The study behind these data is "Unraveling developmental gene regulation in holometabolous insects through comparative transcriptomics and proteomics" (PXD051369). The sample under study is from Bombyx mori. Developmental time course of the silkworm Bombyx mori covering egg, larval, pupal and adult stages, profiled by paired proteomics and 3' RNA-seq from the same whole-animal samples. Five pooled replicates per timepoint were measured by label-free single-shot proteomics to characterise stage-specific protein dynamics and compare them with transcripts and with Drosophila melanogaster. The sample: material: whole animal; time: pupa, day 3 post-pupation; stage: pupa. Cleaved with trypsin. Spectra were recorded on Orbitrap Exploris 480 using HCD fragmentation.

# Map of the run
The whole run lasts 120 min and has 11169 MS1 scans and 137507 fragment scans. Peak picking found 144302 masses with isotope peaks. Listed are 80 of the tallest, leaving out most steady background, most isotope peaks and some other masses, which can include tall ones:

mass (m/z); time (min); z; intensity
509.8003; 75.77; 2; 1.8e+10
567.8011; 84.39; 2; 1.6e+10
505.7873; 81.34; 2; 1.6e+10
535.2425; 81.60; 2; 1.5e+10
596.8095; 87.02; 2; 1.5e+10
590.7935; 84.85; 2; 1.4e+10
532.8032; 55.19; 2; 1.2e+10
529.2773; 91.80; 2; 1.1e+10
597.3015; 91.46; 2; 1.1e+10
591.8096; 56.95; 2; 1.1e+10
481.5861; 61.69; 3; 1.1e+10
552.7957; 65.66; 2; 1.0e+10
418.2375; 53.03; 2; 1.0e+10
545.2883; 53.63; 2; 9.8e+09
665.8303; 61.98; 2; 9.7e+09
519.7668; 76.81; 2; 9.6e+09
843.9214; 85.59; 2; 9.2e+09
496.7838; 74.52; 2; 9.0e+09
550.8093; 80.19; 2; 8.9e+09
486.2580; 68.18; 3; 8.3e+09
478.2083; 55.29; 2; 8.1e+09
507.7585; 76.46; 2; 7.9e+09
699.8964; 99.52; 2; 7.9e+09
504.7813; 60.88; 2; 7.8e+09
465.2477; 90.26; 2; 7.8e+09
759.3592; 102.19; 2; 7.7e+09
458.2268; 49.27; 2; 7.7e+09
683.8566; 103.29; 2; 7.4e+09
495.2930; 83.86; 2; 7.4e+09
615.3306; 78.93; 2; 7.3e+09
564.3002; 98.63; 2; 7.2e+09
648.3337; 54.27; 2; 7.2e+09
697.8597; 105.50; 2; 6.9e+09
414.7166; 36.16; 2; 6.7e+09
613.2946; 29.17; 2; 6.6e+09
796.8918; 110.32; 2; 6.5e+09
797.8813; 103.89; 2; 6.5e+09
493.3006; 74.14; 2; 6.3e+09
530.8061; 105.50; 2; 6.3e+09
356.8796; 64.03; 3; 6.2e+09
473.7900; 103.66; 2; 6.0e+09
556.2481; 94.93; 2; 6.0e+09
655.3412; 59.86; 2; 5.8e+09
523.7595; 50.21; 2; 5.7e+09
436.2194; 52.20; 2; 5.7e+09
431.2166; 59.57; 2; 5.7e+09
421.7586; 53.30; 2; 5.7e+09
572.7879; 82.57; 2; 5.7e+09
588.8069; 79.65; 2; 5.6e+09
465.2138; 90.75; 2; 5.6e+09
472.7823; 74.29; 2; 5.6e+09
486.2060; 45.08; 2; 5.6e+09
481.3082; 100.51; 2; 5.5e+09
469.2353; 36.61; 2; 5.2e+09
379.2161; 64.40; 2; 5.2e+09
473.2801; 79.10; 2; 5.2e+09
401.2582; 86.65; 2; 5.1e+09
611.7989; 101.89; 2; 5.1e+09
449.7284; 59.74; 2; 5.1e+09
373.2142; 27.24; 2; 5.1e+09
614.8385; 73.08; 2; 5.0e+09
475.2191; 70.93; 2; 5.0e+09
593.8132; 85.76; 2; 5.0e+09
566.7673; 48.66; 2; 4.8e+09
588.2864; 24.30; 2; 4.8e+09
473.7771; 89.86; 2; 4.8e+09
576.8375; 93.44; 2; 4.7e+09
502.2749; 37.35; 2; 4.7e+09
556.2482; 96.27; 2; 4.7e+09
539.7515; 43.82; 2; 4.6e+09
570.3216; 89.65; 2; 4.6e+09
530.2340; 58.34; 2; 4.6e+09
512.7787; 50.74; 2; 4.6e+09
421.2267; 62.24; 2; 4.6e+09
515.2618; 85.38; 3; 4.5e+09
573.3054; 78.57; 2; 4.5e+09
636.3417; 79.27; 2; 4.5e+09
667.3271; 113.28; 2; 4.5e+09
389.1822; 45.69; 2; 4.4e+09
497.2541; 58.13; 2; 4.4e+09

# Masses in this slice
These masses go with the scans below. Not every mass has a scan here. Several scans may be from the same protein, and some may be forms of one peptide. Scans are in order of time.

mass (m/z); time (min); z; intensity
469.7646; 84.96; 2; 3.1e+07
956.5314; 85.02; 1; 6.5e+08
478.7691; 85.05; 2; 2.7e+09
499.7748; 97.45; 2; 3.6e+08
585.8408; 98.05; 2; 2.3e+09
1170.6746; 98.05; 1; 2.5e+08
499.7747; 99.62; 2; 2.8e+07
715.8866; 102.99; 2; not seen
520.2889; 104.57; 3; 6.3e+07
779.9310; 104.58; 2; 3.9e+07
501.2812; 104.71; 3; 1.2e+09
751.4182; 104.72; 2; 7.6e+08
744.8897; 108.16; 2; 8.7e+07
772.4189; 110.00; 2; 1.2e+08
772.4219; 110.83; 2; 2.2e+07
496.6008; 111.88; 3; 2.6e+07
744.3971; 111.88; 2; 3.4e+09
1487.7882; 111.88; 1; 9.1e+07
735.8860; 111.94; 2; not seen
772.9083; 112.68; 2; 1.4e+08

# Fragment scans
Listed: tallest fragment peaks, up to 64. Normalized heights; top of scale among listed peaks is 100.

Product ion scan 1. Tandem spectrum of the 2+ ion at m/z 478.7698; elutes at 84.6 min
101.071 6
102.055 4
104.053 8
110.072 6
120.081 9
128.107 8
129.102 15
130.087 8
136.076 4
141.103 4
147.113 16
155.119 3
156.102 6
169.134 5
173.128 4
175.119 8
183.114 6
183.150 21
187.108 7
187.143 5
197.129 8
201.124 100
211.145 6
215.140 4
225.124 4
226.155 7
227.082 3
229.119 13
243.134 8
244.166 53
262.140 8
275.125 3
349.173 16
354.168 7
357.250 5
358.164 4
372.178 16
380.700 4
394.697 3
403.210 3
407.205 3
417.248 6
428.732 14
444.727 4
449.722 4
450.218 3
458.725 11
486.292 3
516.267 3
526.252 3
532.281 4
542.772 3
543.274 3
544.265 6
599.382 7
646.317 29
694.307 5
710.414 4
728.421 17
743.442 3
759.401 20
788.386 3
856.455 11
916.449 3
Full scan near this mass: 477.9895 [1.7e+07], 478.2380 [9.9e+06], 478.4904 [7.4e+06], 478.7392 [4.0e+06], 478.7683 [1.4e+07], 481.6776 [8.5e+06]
Peptide call: DIELEIPK
Reliability: 0.99
Runners-up: none found
Peaks accounted for:
- 201.124: a2
- 244.166: y2
- 728.421: y6
- 372.178: internal-ELE
- 147.113: y1
- 129.102: y1-H2O
- 229.119: b2
- 130.087: y1-NH3
- 226.155: y2-H2O
- 599.382: y5
- 354.168: internal-ELE-H2O
- 357.250: y3
- 710.414: y6-H2O
- 102.055: immonium E
- 358.164: b3
- 486.292: y4

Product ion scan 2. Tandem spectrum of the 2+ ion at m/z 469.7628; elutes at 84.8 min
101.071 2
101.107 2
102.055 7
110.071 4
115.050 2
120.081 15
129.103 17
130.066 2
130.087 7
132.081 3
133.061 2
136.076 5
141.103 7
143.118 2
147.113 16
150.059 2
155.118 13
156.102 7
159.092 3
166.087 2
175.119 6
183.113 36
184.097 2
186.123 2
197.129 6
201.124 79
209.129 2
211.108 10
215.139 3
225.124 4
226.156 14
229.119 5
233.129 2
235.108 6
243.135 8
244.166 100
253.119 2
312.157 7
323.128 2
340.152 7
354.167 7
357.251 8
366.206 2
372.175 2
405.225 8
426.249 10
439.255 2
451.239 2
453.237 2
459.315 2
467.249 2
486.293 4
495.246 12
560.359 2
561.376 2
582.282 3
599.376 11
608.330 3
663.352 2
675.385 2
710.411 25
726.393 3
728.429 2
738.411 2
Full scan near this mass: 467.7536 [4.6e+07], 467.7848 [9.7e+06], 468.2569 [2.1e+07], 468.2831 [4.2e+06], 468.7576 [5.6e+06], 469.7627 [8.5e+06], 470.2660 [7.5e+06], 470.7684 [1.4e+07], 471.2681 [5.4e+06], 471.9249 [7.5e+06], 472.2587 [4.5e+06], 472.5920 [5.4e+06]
Against scan 1, the neutral mass is about 18.01 Da lighter. Recurring here: scan 1's b2, y1, y2, y3, y4 and y5. Moved by the same mass: scan 1's b3 to 340.152, y6 to 710.411.
Peptide call: DIE(-h2o)LEIPK
Reliability: 0.60
Runners-up: D(-h2o)IELEIPK (0.30)
Localization is not certain.
Peaks accounted for, taking the likeliest candidate:
- 244.166: y2
- 201.124: a2
- 710.411: y6
- 129.103: y1-H2O
- 147.113: y1
- 226.156: y2-H2O
- 599.376: y5
- 211.108: b2-H2O
- 357.251: y3
- 243.135: internal-LE
- 312.157: a3
- 340.152: b3
- 102.055: immonium E
- 354.167: internal-E(-h2o)LE
- 130.087: y1-NH3
- 197.129: internal-IE(-h2o)-CO
- 229.119: b2
- 225.124: internal-IE(-h2o)
- 486.293: y4
- 215.139: internal-LE-CO
- 582.282: b5
- 467.249: internal-IE(-h2o)LE
- 101.107: immonium K
- 453.237: b4

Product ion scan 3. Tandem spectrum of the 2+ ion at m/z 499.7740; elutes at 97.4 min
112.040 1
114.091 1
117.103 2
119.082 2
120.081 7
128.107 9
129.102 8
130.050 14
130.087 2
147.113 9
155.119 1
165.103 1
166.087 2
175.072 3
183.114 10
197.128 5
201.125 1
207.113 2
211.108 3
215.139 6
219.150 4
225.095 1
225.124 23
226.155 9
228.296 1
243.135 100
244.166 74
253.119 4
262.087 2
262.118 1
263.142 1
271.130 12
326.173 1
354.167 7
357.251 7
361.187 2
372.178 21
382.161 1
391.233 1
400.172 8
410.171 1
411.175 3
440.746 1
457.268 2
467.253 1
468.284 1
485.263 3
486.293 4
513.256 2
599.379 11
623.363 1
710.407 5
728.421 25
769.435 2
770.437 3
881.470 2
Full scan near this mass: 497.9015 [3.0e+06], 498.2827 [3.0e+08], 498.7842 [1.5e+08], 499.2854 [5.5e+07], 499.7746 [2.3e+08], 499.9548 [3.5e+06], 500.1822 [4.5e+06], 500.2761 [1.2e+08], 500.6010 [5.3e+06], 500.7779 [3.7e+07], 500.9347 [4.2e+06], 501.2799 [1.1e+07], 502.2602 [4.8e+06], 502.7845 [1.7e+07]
Against scan 1, this peptide measures about 42.01 Da heavier. Recurring here: that scan's y1, y2, y3, y4, y5 and y6. Moved by the same mass: that scan's b2 to 271.130, b3 to 400.172.
Peptide call: (ac)-DIELEIPK
Reliability: 0.80
Runners-up: none found
Peaks accounted for:
- 243.135: a2
- 244.166: y2
- 728.421: y6
- 372.178: a3
- 130.050: a1
- 271.130: b2
- 599.379: y5
- 147.113: y1
- 226.155: y2-H2O
- 129.102: y1-H2O
- 400.172: b3
- 357.251: y3
- 710.407: y6-H2O
- 253.119: b2-H2O
- 486.293: y4
- 485.263: a4
- 130.087: y1-NH3
- 513.256: b4
- 382.161: b3-H2O
- 468.284: y4-H2O

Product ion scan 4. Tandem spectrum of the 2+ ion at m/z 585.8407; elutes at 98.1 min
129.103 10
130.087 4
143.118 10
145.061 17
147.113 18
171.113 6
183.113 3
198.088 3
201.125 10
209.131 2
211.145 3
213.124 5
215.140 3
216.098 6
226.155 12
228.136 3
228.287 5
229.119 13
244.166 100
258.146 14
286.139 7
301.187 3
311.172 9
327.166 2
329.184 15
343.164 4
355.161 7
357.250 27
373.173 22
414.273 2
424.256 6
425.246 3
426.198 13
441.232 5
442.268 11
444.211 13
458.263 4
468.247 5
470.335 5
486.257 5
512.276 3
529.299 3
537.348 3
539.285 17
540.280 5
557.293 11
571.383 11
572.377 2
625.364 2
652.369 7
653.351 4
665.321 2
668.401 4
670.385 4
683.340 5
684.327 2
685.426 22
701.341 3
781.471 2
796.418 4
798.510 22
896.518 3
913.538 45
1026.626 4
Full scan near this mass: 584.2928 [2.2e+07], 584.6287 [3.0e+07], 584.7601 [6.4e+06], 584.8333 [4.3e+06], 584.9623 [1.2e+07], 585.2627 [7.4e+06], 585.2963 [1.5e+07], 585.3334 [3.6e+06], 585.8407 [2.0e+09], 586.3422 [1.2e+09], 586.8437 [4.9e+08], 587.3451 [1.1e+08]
Peptide call: SGLDLNTILPK
Reliability: 0.99
Runners-up: none found
Peaks accounted for:
- 244.166: y2
- 913.538: y8
- 357.250: y3
- 685.426: y6
- 798.510: y7
- 373.173: b4
- 147.113: y1
- 145.061: b2
- 329.184: internal-LNT
- 258.146: b3
- 229.119: internal-LD
- 444.211: internal-DLNT
- 226.155: y2-H2O
- 442.268: internal-LNTI
- 571.383: y5
- 129.103: y1-H2O
- 201.125: internal-LD-CO
- 143.118: internal-GL-CO
- 311.172: internal-LNT-H2O
- 286.139: internal-GLD
- 355.161: b4-H2O
- 216.098: internal-NT
- 171.113: internal-GL
- 683.340: b7-H2O
- 470.335: y4
- 486.257: b5
- 468.247: b5-H2O
- 1026.626: y9
- 458.263: a5
- 796.418: b8-H2O
- 130.087: y1-NH3
- 668.401: y6-NH3
- 343.164: internal-DLN
- 211.145: internal-LP
- 228.136: internal-LN
- 896.518: y8-NH3
- 215.140: internal-TI
- 701.341: b7
- 198.088: internal-NT-H2O
- 684.327: b7-NH3

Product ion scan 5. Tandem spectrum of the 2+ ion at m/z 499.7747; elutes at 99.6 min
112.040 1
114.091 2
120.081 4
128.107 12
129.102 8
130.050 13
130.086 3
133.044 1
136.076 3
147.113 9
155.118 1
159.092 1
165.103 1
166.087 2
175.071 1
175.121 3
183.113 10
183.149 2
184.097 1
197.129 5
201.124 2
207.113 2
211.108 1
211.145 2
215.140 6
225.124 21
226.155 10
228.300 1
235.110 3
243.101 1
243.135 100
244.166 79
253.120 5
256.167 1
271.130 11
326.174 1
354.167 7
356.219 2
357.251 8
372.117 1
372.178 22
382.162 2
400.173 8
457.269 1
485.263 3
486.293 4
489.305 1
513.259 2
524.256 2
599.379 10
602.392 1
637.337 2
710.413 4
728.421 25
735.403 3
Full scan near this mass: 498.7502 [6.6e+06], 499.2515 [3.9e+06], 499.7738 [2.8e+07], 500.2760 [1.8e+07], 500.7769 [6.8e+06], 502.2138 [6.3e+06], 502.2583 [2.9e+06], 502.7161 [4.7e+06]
Against scan 1, the neutral mass is about 42.01 Da heavier. Recurring here: that scan's y1, y2, y3, y4, y5 and y6. Moved by the same mass: scan 1's b2 to 271.130, b3 to 400.173.
Peptide call: (ac)-DIELEIPK
Reliability: 0.80
Runners-up: none found
Peaks accounted for:
- 243.135: a2
- 244.166: y2
- 728.421: y6
- 372.178: a3
- 130.050: a1
- 271.130: b2
- 599.379: y5
- 226.155: y2-H2O
- 147.113: y1
- 357.251: y3
- 400.173: b3
- 129.102: y1-H2O
- 253.120: b2-H2O
- 710.413: y6-H2O
- 486.293: y4
- 485.263: a4
- 130.086: y1-NH3
- 513.259: b4
- 382.162: b3-H2O
- 183.149: internal-IP-CO
- 211.145: internal-IP
- 356.219: internal-IEL

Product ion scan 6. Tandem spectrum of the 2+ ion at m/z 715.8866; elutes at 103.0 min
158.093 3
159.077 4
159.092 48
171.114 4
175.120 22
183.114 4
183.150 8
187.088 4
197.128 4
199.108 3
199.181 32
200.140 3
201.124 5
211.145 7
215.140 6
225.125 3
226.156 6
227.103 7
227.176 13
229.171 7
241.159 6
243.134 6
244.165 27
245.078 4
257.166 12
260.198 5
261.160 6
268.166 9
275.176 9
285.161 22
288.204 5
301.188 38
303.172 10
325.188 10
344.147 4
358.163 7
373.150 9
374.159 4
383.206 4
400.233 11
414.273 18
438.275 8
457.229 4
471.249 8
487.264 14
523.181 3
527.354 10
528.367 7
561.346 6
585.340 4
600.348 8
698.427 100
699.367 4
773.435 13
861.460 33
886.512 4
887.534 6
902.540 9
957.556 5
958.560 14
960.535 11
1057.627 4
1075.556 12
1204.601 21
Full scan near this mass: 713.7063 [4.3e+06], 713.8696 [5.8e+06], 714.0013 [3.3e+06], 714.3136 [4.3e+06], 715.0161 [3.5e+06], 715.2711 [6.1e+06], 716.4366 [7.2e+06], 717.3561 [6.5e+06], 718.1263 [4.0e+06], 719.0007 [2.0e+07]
Peptide call: LLEDVFNLSPAGR
Reliability: 0.99
Runners-up: none found
Peaks accounted for:
- 861.460: y8
- 199.181: a2
- 175.120: y1
- 1204.601: y11
- 487.264: y5
- 227.176: b2
- 1075.556: y10
- 960.535: y9
- 400.233: y4
- 471.249: b4
- 600.348: y6
- 358.163: internal-LED
- 344.147: internal-EDV
- 457.229: internal-LEDV
- 383.206: y4-NH3
- 158.093: y1-NH3

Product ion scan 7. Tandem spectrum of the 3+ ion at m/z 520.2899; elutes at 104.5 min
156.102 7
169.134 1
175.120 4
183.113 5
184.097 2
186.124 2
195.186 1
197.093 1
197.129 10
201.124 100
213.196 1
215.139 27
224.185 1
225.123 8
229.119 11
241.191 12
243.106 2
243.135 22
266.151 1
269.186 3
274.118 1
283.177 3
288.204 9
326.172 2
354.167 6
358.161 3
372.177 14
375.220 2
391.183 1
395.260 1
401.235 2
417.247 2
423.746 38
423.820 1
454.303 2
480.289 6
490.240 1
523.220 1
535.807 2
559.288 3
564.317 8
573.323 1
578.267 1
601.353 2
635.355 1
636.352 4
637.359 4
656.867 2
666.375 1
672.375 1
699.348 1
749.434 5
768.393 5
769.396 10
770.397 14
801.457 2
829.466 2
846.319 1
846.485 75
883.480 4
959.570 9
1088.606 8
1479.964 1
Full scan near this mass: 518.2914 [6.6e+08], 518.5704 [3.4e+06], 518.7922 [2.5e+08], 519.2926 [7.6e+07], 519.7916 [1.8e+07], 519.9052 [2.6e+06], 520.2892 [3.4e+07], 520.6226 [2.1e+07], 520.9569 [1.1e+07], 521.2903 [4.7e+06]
Relative to scan 1, the neutral mass is about 602.32 Da heavier. Shared peaks include that scan's b2 and b3. Shifted by that mass: scan 1's y1 to 749.434 (y5 here), y2 to 846.485 (y6 here), y3 to 959.570 (y7 here), y4 to 1088.606 (y8 here).
Peptide call: DIELEIPK(cam)FEIR
Reliability: 0.90
Runners-up: none found
Peaks accounted for:
- 201.124: a2
- 846.485: y6
- 423.746: y6++
- 215.139: internal-IE-CO
- 243.135: internal-IE
- 372.177: internal-ELE
- 229.119: b2
- 959.570: y7
- 288.204: y2
- 225.123: internal-IE-H2O
- 564.317: y4
- 1088.606: y8
- 480.289: y7++
- 354.167: internal-ELE-H2O
- 749.434: y5
- 175.120: y1
- 559.288: internal-PK(cam)FE
- 358.161: b3
- 283.177: internal-PK(cam)
- 401.235: y9+++
- 601.353: y9++
- 375.220: y5++
- 829.466: y6-NH3
- 656.867: y10-H2O++
- 417.247: y3
- 535.807: y8-H2O++
- 672.375: internal-PK(cam)FEI

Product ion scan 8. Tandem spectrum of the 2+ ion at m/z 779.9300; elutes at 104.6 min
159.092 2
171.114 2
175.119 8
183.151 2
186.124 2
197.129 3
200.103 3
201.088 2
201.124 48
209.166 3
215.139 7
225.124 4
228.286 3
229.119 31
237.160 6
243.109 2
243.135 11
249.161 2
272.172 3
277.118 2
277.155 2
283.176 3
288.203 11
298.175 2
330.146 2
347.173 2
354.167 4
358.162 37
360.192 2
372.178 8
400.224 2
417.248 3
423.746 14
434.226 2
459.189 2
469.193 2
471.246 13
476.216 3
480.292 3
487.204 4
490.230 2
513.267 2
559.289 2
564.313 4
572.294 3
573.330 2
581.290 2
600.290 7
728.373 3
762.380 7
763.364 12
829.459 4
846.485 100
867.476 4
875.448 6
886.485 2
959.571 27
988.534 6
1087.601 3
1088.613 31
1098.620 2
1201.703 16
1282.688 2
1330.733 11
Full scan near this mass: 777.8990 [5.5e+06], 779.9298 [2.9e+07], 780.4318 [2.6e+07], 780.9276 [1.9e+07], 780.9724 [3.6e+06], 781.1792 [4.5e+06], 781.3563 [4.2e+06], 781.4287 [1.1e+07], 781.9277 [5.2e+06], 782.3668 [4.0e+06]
The same neutral mass as scan 7, at another charge and at about the same time. Recurring here: scan 7's y2, y3, y4, y6, y6++, y7, y7++ and y8.
Peptide call: DIELEIPK(cam)FEIR
Reliability: 0.75
Runners-up: none found
Peaks accounted for:
- 846.485: y6
- 201.124: a2
- 358.162: b3
- 1088.613: y8
- 229.119: b2
- 959.571: y7
- 1201.703: y9
- 423.746: y6++
- 471.246: b4
- 1330.733: y10
- 243.135: internal-IE
- 288.203: y2
- 175.119: y1
- 372.178: internal-ELE
- 600.290: b5
- 215.139: internal-IE-CO
- 225.124: internal-IE-H2O
- 354.167: internal-ELE-H2O
- 564.313: y4
- 829.459: y6-NH3
- 572.294: a5
- 283.176: internal-PK(cam)
- 417.248: y3
- 480.292: y7++
- 277.118: internal-FE
- 559.289: internal-PK(cam)FE
- 400.224: y3-NH3

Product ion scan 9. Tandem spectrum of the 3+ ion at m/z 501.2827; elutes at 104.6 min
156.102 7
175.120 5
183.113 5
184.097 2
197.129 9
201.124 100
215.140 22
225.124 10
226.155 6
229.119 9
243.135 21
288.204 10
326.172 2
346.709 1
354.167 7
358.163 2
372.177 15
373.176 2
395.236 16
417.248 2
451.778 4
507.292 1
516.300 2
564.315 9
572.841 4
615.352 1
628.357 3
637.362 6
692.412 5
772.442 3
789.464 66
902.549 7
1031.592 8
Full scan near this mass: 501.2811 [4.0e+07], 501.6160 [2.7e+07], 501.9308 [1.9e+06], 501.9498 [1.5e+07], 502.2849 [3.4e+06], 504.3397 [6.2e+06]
Against scan 7, this peptide measures about 57.02 Da lighter. Recurring here: that scan's b2, b3, y1, y2, y3 and y4. Moved by the same mass, divided by the ion's charge: scan 7's y5 to 692.412, y5++ to 346.709, y6 to 789.464, y6++ to 395.236, y7 to 902.549.
Peptide call: DIELEIPKFEIR
Reliability: 0.99
Runners-up: none found
Peaks accounted for:
- 201.124: a2
- 789.464: y6
- 215.140: internal-IE-CO
- 243.135: internal-IE
- 395.236: y6++
- 372.177: internal-ELE
- 288.204: y2
- 225.124: internal-IE-H2O
- 564.315: y4
- 229.119: b2
- 1031.592: y8
- 354.167: internal-ELE-H2O
- 902.549: y7
- 226.155: internal-PK
- 637.362: y10++
- 692.412: y5
- 175.120: y1
- 572.841: y9++
- 451.778: y7++
- 628.357: y10-H2O++
- 772.442: y6-NH3
- 417.248: y3
- 358.163: b3
- 516.300: y8++
- 346.709: y5++
- 615.352: internal-PKFEI
- 507.292: y8-H2O++

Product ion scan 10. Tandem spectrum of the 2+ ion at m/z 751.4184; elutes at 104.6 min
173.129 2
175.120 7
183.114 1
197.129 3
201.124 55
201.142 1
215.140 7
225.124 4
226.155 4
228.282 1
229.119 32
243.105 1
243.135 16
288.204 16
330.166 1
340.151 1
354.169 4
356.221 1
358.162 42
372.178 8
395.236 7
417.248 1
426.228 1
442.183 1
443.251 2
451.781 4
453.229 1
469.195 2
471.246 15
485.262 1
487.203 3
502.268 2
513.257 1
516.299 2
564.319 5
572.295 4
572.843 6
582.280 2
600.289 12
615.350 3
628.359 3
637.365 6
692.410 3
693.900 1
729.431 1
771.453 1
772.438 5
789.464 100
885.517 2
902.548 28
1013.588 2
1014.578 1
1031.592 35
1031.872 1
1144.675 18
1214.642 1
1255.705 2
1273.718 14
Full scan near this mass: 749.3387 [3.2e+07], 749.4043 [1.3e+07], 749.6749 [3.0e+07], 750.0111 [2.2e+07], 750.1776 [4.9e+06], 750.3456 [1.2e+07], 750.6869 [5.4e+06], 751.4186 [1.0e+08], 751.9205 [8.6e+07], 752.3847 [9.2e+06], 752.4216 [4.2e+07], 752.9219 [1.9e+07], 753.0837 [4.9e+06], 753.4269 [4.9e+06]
Same neutral mass as scan 9, in a different charge state and at about the same time. Recurring here: that scan's y6, y6++, y7, y7++, y8, y8++, y9++ and y10++.
Peptide call: DIELEIPKFEIR
Reliability: 0.99
Runners-up: none found
Peaks accounted for:
- 789.464: y6
- 201.124: a2
- 358.162: b3
- 1031.592: y8
- 229.119: b2
- 902.548: y7
- 1144.675: y9
- 288.204: y2
- 243.135: internal-IE
- 471.246: b4
- 1273.718: y10
- 600.289: b5
- 372.178: internal-ELE
- 395.236: y6++
- 175.120: y1
- 215.140: internal-IE-CO
- 637.365: y10++
- 572.843: y9++
- 564.319: y4
- 772.438: y6-NH3
- 226.155: internal-PK
- 225.124: internal-IE-H2O
- 354.169: internal-ELE-H2O
- 572.295: a5
- 451.781: y7++
- 628.359: y10-H2O++
- 692.410: y5
- 615.350: internal-PKFEI
- 1013.588: y8-H2O
- 1255.705: y10-H2O
- 516.299: y8++
- 443.251: a4
- 582.280: b5-H2O
- 502.268: internal-PKFE
- 885.517: y7-NH3
- 340.151: b3-H2O
- 356.221: internal-IEL
- 485.262: internal-IELE
- 1214.642: b10
- 771.453: y6-H2O
- 693.900: y11++
- 417.248: y3
- 330.166: a3

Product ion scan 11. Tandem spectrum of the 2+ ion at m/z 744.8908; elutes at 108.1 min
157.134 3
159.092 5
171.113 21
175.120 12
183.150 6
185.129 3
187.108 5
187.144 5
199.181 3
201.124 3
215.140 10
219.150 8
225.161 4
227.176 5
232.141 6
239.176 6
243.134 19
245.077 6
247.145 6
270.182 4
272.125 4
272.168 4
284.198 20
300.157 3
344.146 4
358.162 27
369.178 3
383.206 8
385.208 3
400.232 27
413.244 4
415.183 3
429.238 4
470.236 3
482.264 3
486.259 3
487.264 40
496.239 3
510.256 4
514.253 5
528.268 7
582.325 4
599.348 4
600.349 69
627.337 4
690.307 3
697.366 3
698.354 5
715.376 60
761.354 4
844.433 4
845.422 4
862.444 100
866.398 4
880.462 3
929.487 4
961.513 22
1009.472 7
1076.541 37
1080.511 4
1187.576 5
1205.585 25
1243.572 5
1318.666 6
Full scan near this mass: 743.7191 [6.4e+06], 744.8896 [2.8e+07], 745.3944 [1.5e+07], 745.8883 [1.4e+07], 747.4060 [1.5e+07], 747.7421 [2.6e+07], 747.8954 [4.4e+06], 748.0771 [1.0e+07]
Against scan 6, this peptide measures about 58.01 Da heavier. The peaks in common include that scan's y1, y4, y5 and y6.
Peptide call: GLLEDVFN(deam)LSPAGR
Reliability: 0.99
Runners-up: none found
Peaks accounted for:
- 862.444: y8
- 600.349: y6
- 715.376: y7
- 487.264: y5
- 1076.541: y10
- 400.232: y4
- 358.162: internal-LED
- 1205.585: y11
- 961.513: y9
- 171.113: b2
- 284.198: b3
- 243.134: internal-LE
- 175.120: y1
- 215.140: internal-LE-CO
- 219.150: internal-VF-CO
- 383.206: y4-NH3
- 528.268: b5
- 245.077: internal-ED
- 232.141: y2
- 247.145: internal-VF
- 1318.666: y12
- 1187.576: y11-H2O
- 698.354: y7-NH3
- 227.176: internal-LL
- 627.337: b6
- 845.422: y8-NH3
- 510.256: b5-H2O
- 413.244: b4
- 844.433: y8-H2O
- 344.146: internal-EDV
- 199.181: internal-LL-CO
- 470.236: y5-NH3
- 201.124: internal-LS
- 697.366: y7-H2O

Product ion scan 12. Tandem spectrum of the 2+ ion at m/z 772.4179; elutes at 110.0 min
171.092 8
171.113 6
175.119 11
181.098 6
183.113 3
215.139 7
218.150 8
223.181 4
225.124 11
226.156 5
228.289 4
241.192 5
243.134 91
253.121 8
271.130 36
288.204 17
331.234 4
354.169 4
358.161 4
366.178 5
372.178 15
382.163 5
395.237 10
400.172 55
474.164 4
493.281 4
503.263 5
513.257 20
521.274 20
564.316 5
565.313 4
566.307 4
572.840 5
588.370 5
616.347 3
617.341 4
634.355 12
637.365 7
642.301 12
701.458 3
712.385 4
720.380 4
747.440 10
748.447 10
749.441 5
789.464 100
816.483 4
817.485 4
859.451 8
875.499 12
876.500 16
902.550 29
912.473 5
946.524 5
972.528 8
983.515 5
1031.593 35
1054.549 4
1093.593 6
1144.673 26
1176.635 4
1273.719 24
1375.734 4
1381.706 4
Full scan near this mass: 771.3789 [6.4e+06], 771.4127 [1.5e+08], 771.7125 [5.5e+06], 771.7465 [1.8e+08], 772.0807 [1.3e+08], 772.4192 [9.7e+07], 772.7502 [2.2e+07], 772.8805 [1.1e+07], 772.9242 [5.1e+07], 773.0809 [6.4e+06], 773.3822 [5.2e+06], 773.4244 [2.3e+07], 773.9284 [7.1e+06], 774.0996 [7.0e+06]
Relative to scan 7, this peptide measures about 15.03 Da lighter. Shared peaks include that scan's y1, y2 and y4.
Peptide call: (ac)-DIELEIPKFEIR
Reliability: 0.60
Runners-up: none found
Peaks accounted for:
- 789.464: y6
- 243.134: a2
- 400.172: b3
- 271.130: b2
- 1031.593: y8
- 902.550: y7
- 1144.673: y9
- 1273.719: y10
- 513.257: b4
- 288.204: y2
- 372.178: a3
- 642.301: b5
- 175.119: y1
- 395.237: y6++
- 253.121: b2-H2O
- 637.365: y10++
- 564.316: y4
- 226.156: internal-PK
- 382.163: b3-H2O
- 572.840: y9++

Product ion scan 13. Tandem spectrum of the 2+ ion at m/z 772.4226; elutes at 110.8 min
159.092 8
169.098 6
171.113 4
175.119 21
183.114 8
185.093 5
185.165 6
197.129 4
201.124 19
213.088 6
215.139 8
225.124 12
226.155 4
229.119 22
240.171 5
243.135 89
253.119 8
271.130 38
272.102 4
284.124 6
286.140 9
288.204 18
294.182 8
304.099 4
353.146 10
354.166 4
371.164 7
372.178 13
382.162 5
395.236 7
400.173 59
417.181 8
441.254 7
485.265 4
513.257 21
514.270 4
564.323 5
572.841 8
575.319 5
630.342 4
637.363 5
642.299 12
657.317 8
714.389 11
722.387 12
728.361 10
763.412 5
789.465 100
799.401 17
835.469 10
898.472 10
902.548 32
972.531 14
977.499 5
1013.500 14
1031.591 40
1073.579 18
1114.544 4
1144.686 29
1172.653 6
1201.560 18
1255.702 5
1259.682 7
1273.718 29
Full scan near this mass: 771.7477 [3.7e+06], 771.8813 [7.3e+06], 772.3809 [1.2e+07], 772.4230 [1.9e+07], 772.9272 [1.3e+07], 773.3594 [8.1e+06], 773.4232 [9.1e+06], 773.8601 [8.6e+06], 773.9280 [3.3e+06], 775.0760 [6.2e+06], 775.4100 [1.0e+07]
Compared with scan 9, the neutral mass is about 42.00 Da heavier. Recurring here: scan 9's y1, y2, y6, y6++, y7, y8, y9++ and y10++. Moved by the same mass: scan 9's b2 to 271.130, b3 to 400.173.
Peptide call: (ac)-DIELEIPKFEIR
Reliability: 0.65
Runners-up: none found
Peaks accounted for:
- 789.465: y6
- 243.135: a2
- 400.173: b3
- 1031.591: y8
- 271.130: b2
- 902.548: y7
- 1144.686: y9
- 1273.718: y10
- 513.257: b4
- 175.119: y1
- 288.204: y2
- 372.178: a3
- 642.299: b5
- 253.119: b2-H2O
- 572.841: y9++
- 395.236: y6++
- 637.363: y10++
- 1255.702: y10-H2O
- 763.412: precursor-H2O++
- 382.162: b3-H2O
- 485.265: a4
- 226.155: internal-PK

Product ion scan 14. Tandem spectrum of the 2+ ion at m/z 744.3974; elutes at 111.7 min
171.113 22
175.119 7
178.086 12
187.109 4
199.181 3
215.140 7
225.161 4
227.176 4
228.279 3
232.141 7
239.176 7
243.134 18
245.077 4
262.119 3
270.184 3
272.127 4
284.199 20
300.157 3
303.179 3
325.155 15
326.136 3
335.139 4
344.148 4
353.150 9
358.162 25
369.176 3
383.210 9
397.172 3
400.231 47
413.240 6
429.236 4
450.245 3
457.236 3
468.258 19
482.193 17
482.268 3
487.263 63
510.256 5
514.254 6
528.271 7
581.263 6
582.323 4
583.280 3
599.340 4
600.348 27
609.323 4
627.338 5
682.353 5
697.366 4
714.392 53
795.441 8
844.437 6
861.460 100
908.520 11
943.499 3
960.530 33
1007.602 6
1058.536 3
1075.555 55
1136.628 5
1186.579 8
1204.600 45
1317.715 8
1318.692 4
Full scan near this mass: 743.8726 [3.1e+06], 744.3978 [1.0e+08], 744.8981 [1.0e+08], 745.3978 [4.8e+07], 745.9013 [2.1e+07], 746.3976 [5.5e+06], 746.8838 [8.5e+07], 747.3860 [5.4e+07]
Compared with scan 11, the neutral mass is about 0.99 Da lighter. The peaks in common include scan 11's b4, b5, b6, y1, y2, y4, y5 and y6. Shifted by that mass: scan 11's y7 to 714.392, y8 to 861.460, y9 to 960.530, y10 to 1075.555, y11 to 1204.600.
Peptide call: GLLEDVFNLSPAGR
Reliability: 0.99
Runners-up: none found
Peaks accounted for:
- 861.460: y8
- 487.263: y5
- 1075.555: y10
- 714.392: y7
- 400.231: y4
- 1204.600: y11
- 960.530: y9
- 600.348: y6
- 358.162: internal-LED
- 171.113: b2
- 284.199: b3
- 243.134: internal-LE
- 1186.579: y11-H2O
- 175.119: y1
- 528.271: b5
- 232.141: y2
- 215.140: internal-LE-CO
- 844.437: y8-NH3
- 413.240: b4
- 510.256: b5-H2O
- 627.338: b6
- 697.366: y7-NH3
- 344.148: internal-EDV
- 227.176: internal-LL
- 245.077: internal-ED
- 599.340: a6
- 609.323: b6-H2O
- 262.119: internal-FN
- 326.136: internal-EDV-H2O
- 199.181: internal-LL-CO
- 303.179: y3
- 943.499: y9-NH3
- 1058.536: y10-NH3

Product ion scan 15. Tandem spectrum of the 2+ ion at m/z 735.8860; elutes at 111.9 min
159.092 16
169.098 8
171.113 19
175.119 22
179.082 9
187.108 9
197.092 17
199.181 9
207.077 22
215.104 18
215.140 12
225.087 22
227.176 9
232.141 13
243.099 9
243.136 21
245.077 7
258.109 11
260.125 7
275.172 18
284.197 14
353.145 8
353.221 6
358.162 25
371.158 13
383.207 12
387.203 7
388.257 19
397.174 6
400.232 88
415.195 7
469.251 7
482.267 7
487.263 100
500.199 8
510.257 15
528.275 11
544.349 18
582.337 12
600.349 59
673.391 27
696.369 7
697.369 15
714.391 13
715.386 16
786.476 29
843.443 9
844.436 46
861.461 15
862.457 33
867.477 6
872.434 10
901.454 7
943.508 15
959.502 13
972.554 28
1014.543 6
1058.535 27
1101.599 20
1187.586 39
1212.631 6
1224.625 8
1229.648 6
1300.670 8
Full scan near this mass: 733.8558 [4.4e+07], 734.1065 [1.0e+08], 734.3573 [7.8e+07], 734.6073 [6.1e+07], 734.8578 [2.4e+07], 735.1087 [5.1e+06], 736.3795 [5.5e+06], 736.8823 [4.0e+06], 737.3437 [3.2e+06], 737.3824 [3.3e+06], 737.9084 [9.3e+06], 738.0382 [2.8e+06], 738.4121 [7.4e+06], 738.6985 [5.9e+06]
Peptide call: not identified

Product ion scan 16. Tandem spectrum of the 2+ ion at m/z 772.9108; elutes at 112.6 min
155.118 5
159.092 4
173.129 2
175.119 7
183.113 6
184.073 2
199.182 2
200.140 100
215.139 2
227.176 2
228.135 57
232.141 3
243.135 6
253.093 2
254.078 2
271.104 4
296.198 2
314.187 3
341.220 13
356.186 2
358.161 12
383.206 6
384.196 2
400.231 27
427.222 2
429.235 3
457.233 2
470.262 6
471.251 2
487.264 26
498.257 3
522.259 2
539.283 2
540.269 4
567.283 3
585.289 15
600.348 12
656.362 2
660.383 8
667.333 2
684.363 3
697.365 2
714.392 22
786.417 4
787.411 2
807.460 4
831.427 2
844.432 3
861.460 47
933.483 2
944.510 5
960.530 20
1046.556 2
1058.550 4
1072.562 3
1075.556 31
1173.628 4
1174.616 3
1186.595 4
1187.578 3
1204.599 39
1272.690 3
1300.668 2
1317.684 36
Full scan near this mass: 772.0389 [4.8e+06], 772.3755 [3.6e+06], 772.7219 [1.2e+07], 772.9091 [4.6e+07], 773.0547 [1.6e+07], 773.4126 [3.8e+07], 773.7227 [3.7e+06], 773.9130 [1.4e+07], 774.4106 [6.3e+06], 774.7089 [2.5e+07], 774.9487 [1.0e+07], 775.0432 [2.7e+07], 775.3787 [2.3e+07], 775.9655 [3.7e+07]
Relative to scan 14, this peptide measures about 57.03 Da heavier. Shared peaks include that scan's y4, y5, y6, y7, y8, y9, y10 and y11. Moved by the same mass: that scan's b2 to 228.135, b3 to 341.220, b4 to 470.262, b5 to 585.289, b6 to 684.363.
Peptide call: (cam)-GLLEDVFNLSPAGR
Reliability: 0.70
Runners-up: none found
Peaks accounted for:
- 200.140: a2
- 228.135: b2
- 861.460: y8
- 1204.599: y11
- 1317.684: y12
- 1075.556: y10
- 400.231: y4
- 487.264: y5
- 714.392: y7
- 960.530: y9
- 585.289: b5
- 341.220: b3
- 600.348: y6
- 358.161: internal-LED
- 175.119: y1
- 243.135: internal-LE
- 470.262: b4
- 383.206: y4-NH3
- 1186.595: y11-H2O
- 1058.550: b9
- 567.283: b5-H2O
- 684.363: b6
- 844.432: y8-NH3
- 232.141: y2
- 1187.578: y11-NH3
- 215.139: internal-LE-CO
- 697.365: y7-NH3
- 1300.668: y12-NH3
- 831.427: b7
- 227.176: internal-LL
- 656.362: a6
- 199.182: internal-LL-CO
- 457.233: internal-LEDV

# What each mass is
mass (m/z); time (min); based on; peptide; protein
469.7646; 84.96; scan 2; DIE(-h2o)LEIPK (site uncertain); Antichymotrypsin-1 (Q03383)
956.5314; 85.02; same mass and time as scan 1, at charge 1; DIELEIPK; Antichymotrypsin-1 (Q03383)
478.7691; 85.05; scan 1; DIELEIPK; Antichymotrypsin-1 (Q03383)
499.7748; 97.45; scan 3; (ac)-DIELEIPK (uncertain); Antichymotrypsin-1 (Q03383), if the peptide is right
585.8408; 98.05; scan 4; SGLDLNTILPK; Antichymotrypsin-1 (Q03383)
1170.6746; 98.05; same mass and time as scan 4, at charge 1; SGLDLNTILPK; Antichymotrypsin-1 (Q03383)
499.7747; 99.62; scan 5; (ac)-DIELEIPK (uncertain); Antichymotrypsin-1 (Q03383), if the peptide is right
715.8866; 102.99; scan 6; LLEDVFNLSPAGR; Antichymotrypsin-1 (Q03383)
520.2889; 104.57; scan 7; DIELEIPK(cam)FEIR; Antichymotrypsin-1 (Q03383)
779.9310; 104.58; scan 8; DIELEIPK(cam)FEIR (uncertain); Antichymotrypsin-1 (Q03383), if the peptide is right
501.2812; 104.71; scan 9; DIELEIPKFEIR; Antichymotrypsin-1 (Q03383)
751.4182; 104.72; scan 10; DIELEIPKFEIR; Antichymotrypsin-1 (Q03383)
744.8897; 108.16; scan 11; GLLEDVFN(deam)LSPAGR; Antichymotrypsin-1 (Q03383)
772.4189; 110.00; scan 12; (ac)-DIELEIPKFEIR (uncertain); Antichymotrypsin-1 (Q03383), if the peptide is right
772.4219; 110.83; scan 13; (ac)-DIELEIPKFEIR (uncertain); Antichymotrypsin-1 (Q03383), if the peptide is right
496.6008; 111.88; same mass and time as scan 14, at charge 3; GLLEDVFNLSPAGR; Antichymotrypsin-1 (Q03383)
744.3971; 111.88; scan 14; GLLEDVFNLSPAGR; Antichymotrypsin-1 (Q03383)
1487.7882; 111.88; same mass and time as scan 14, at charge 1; GLLEDVFNLSPAGR; Antichymotrypsin-1 (Q03383)
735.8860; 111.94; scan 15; unknown; -
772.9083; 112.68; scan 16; (cam)-GLLEDVFNLSPAGR (uncertain); Antichymotrypsin-1 (Q03383), if the peptide is right

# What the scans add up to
- Scans 1, 2, 4, 6, 7, 9, 10, 11 and 14: 5 peptides of Antichymotrypsin-1 (Q03383). These scans cover residues 272-308 of its 400 residues. Scans 3, 5, 8, 12, 13 and 16 may belong here too.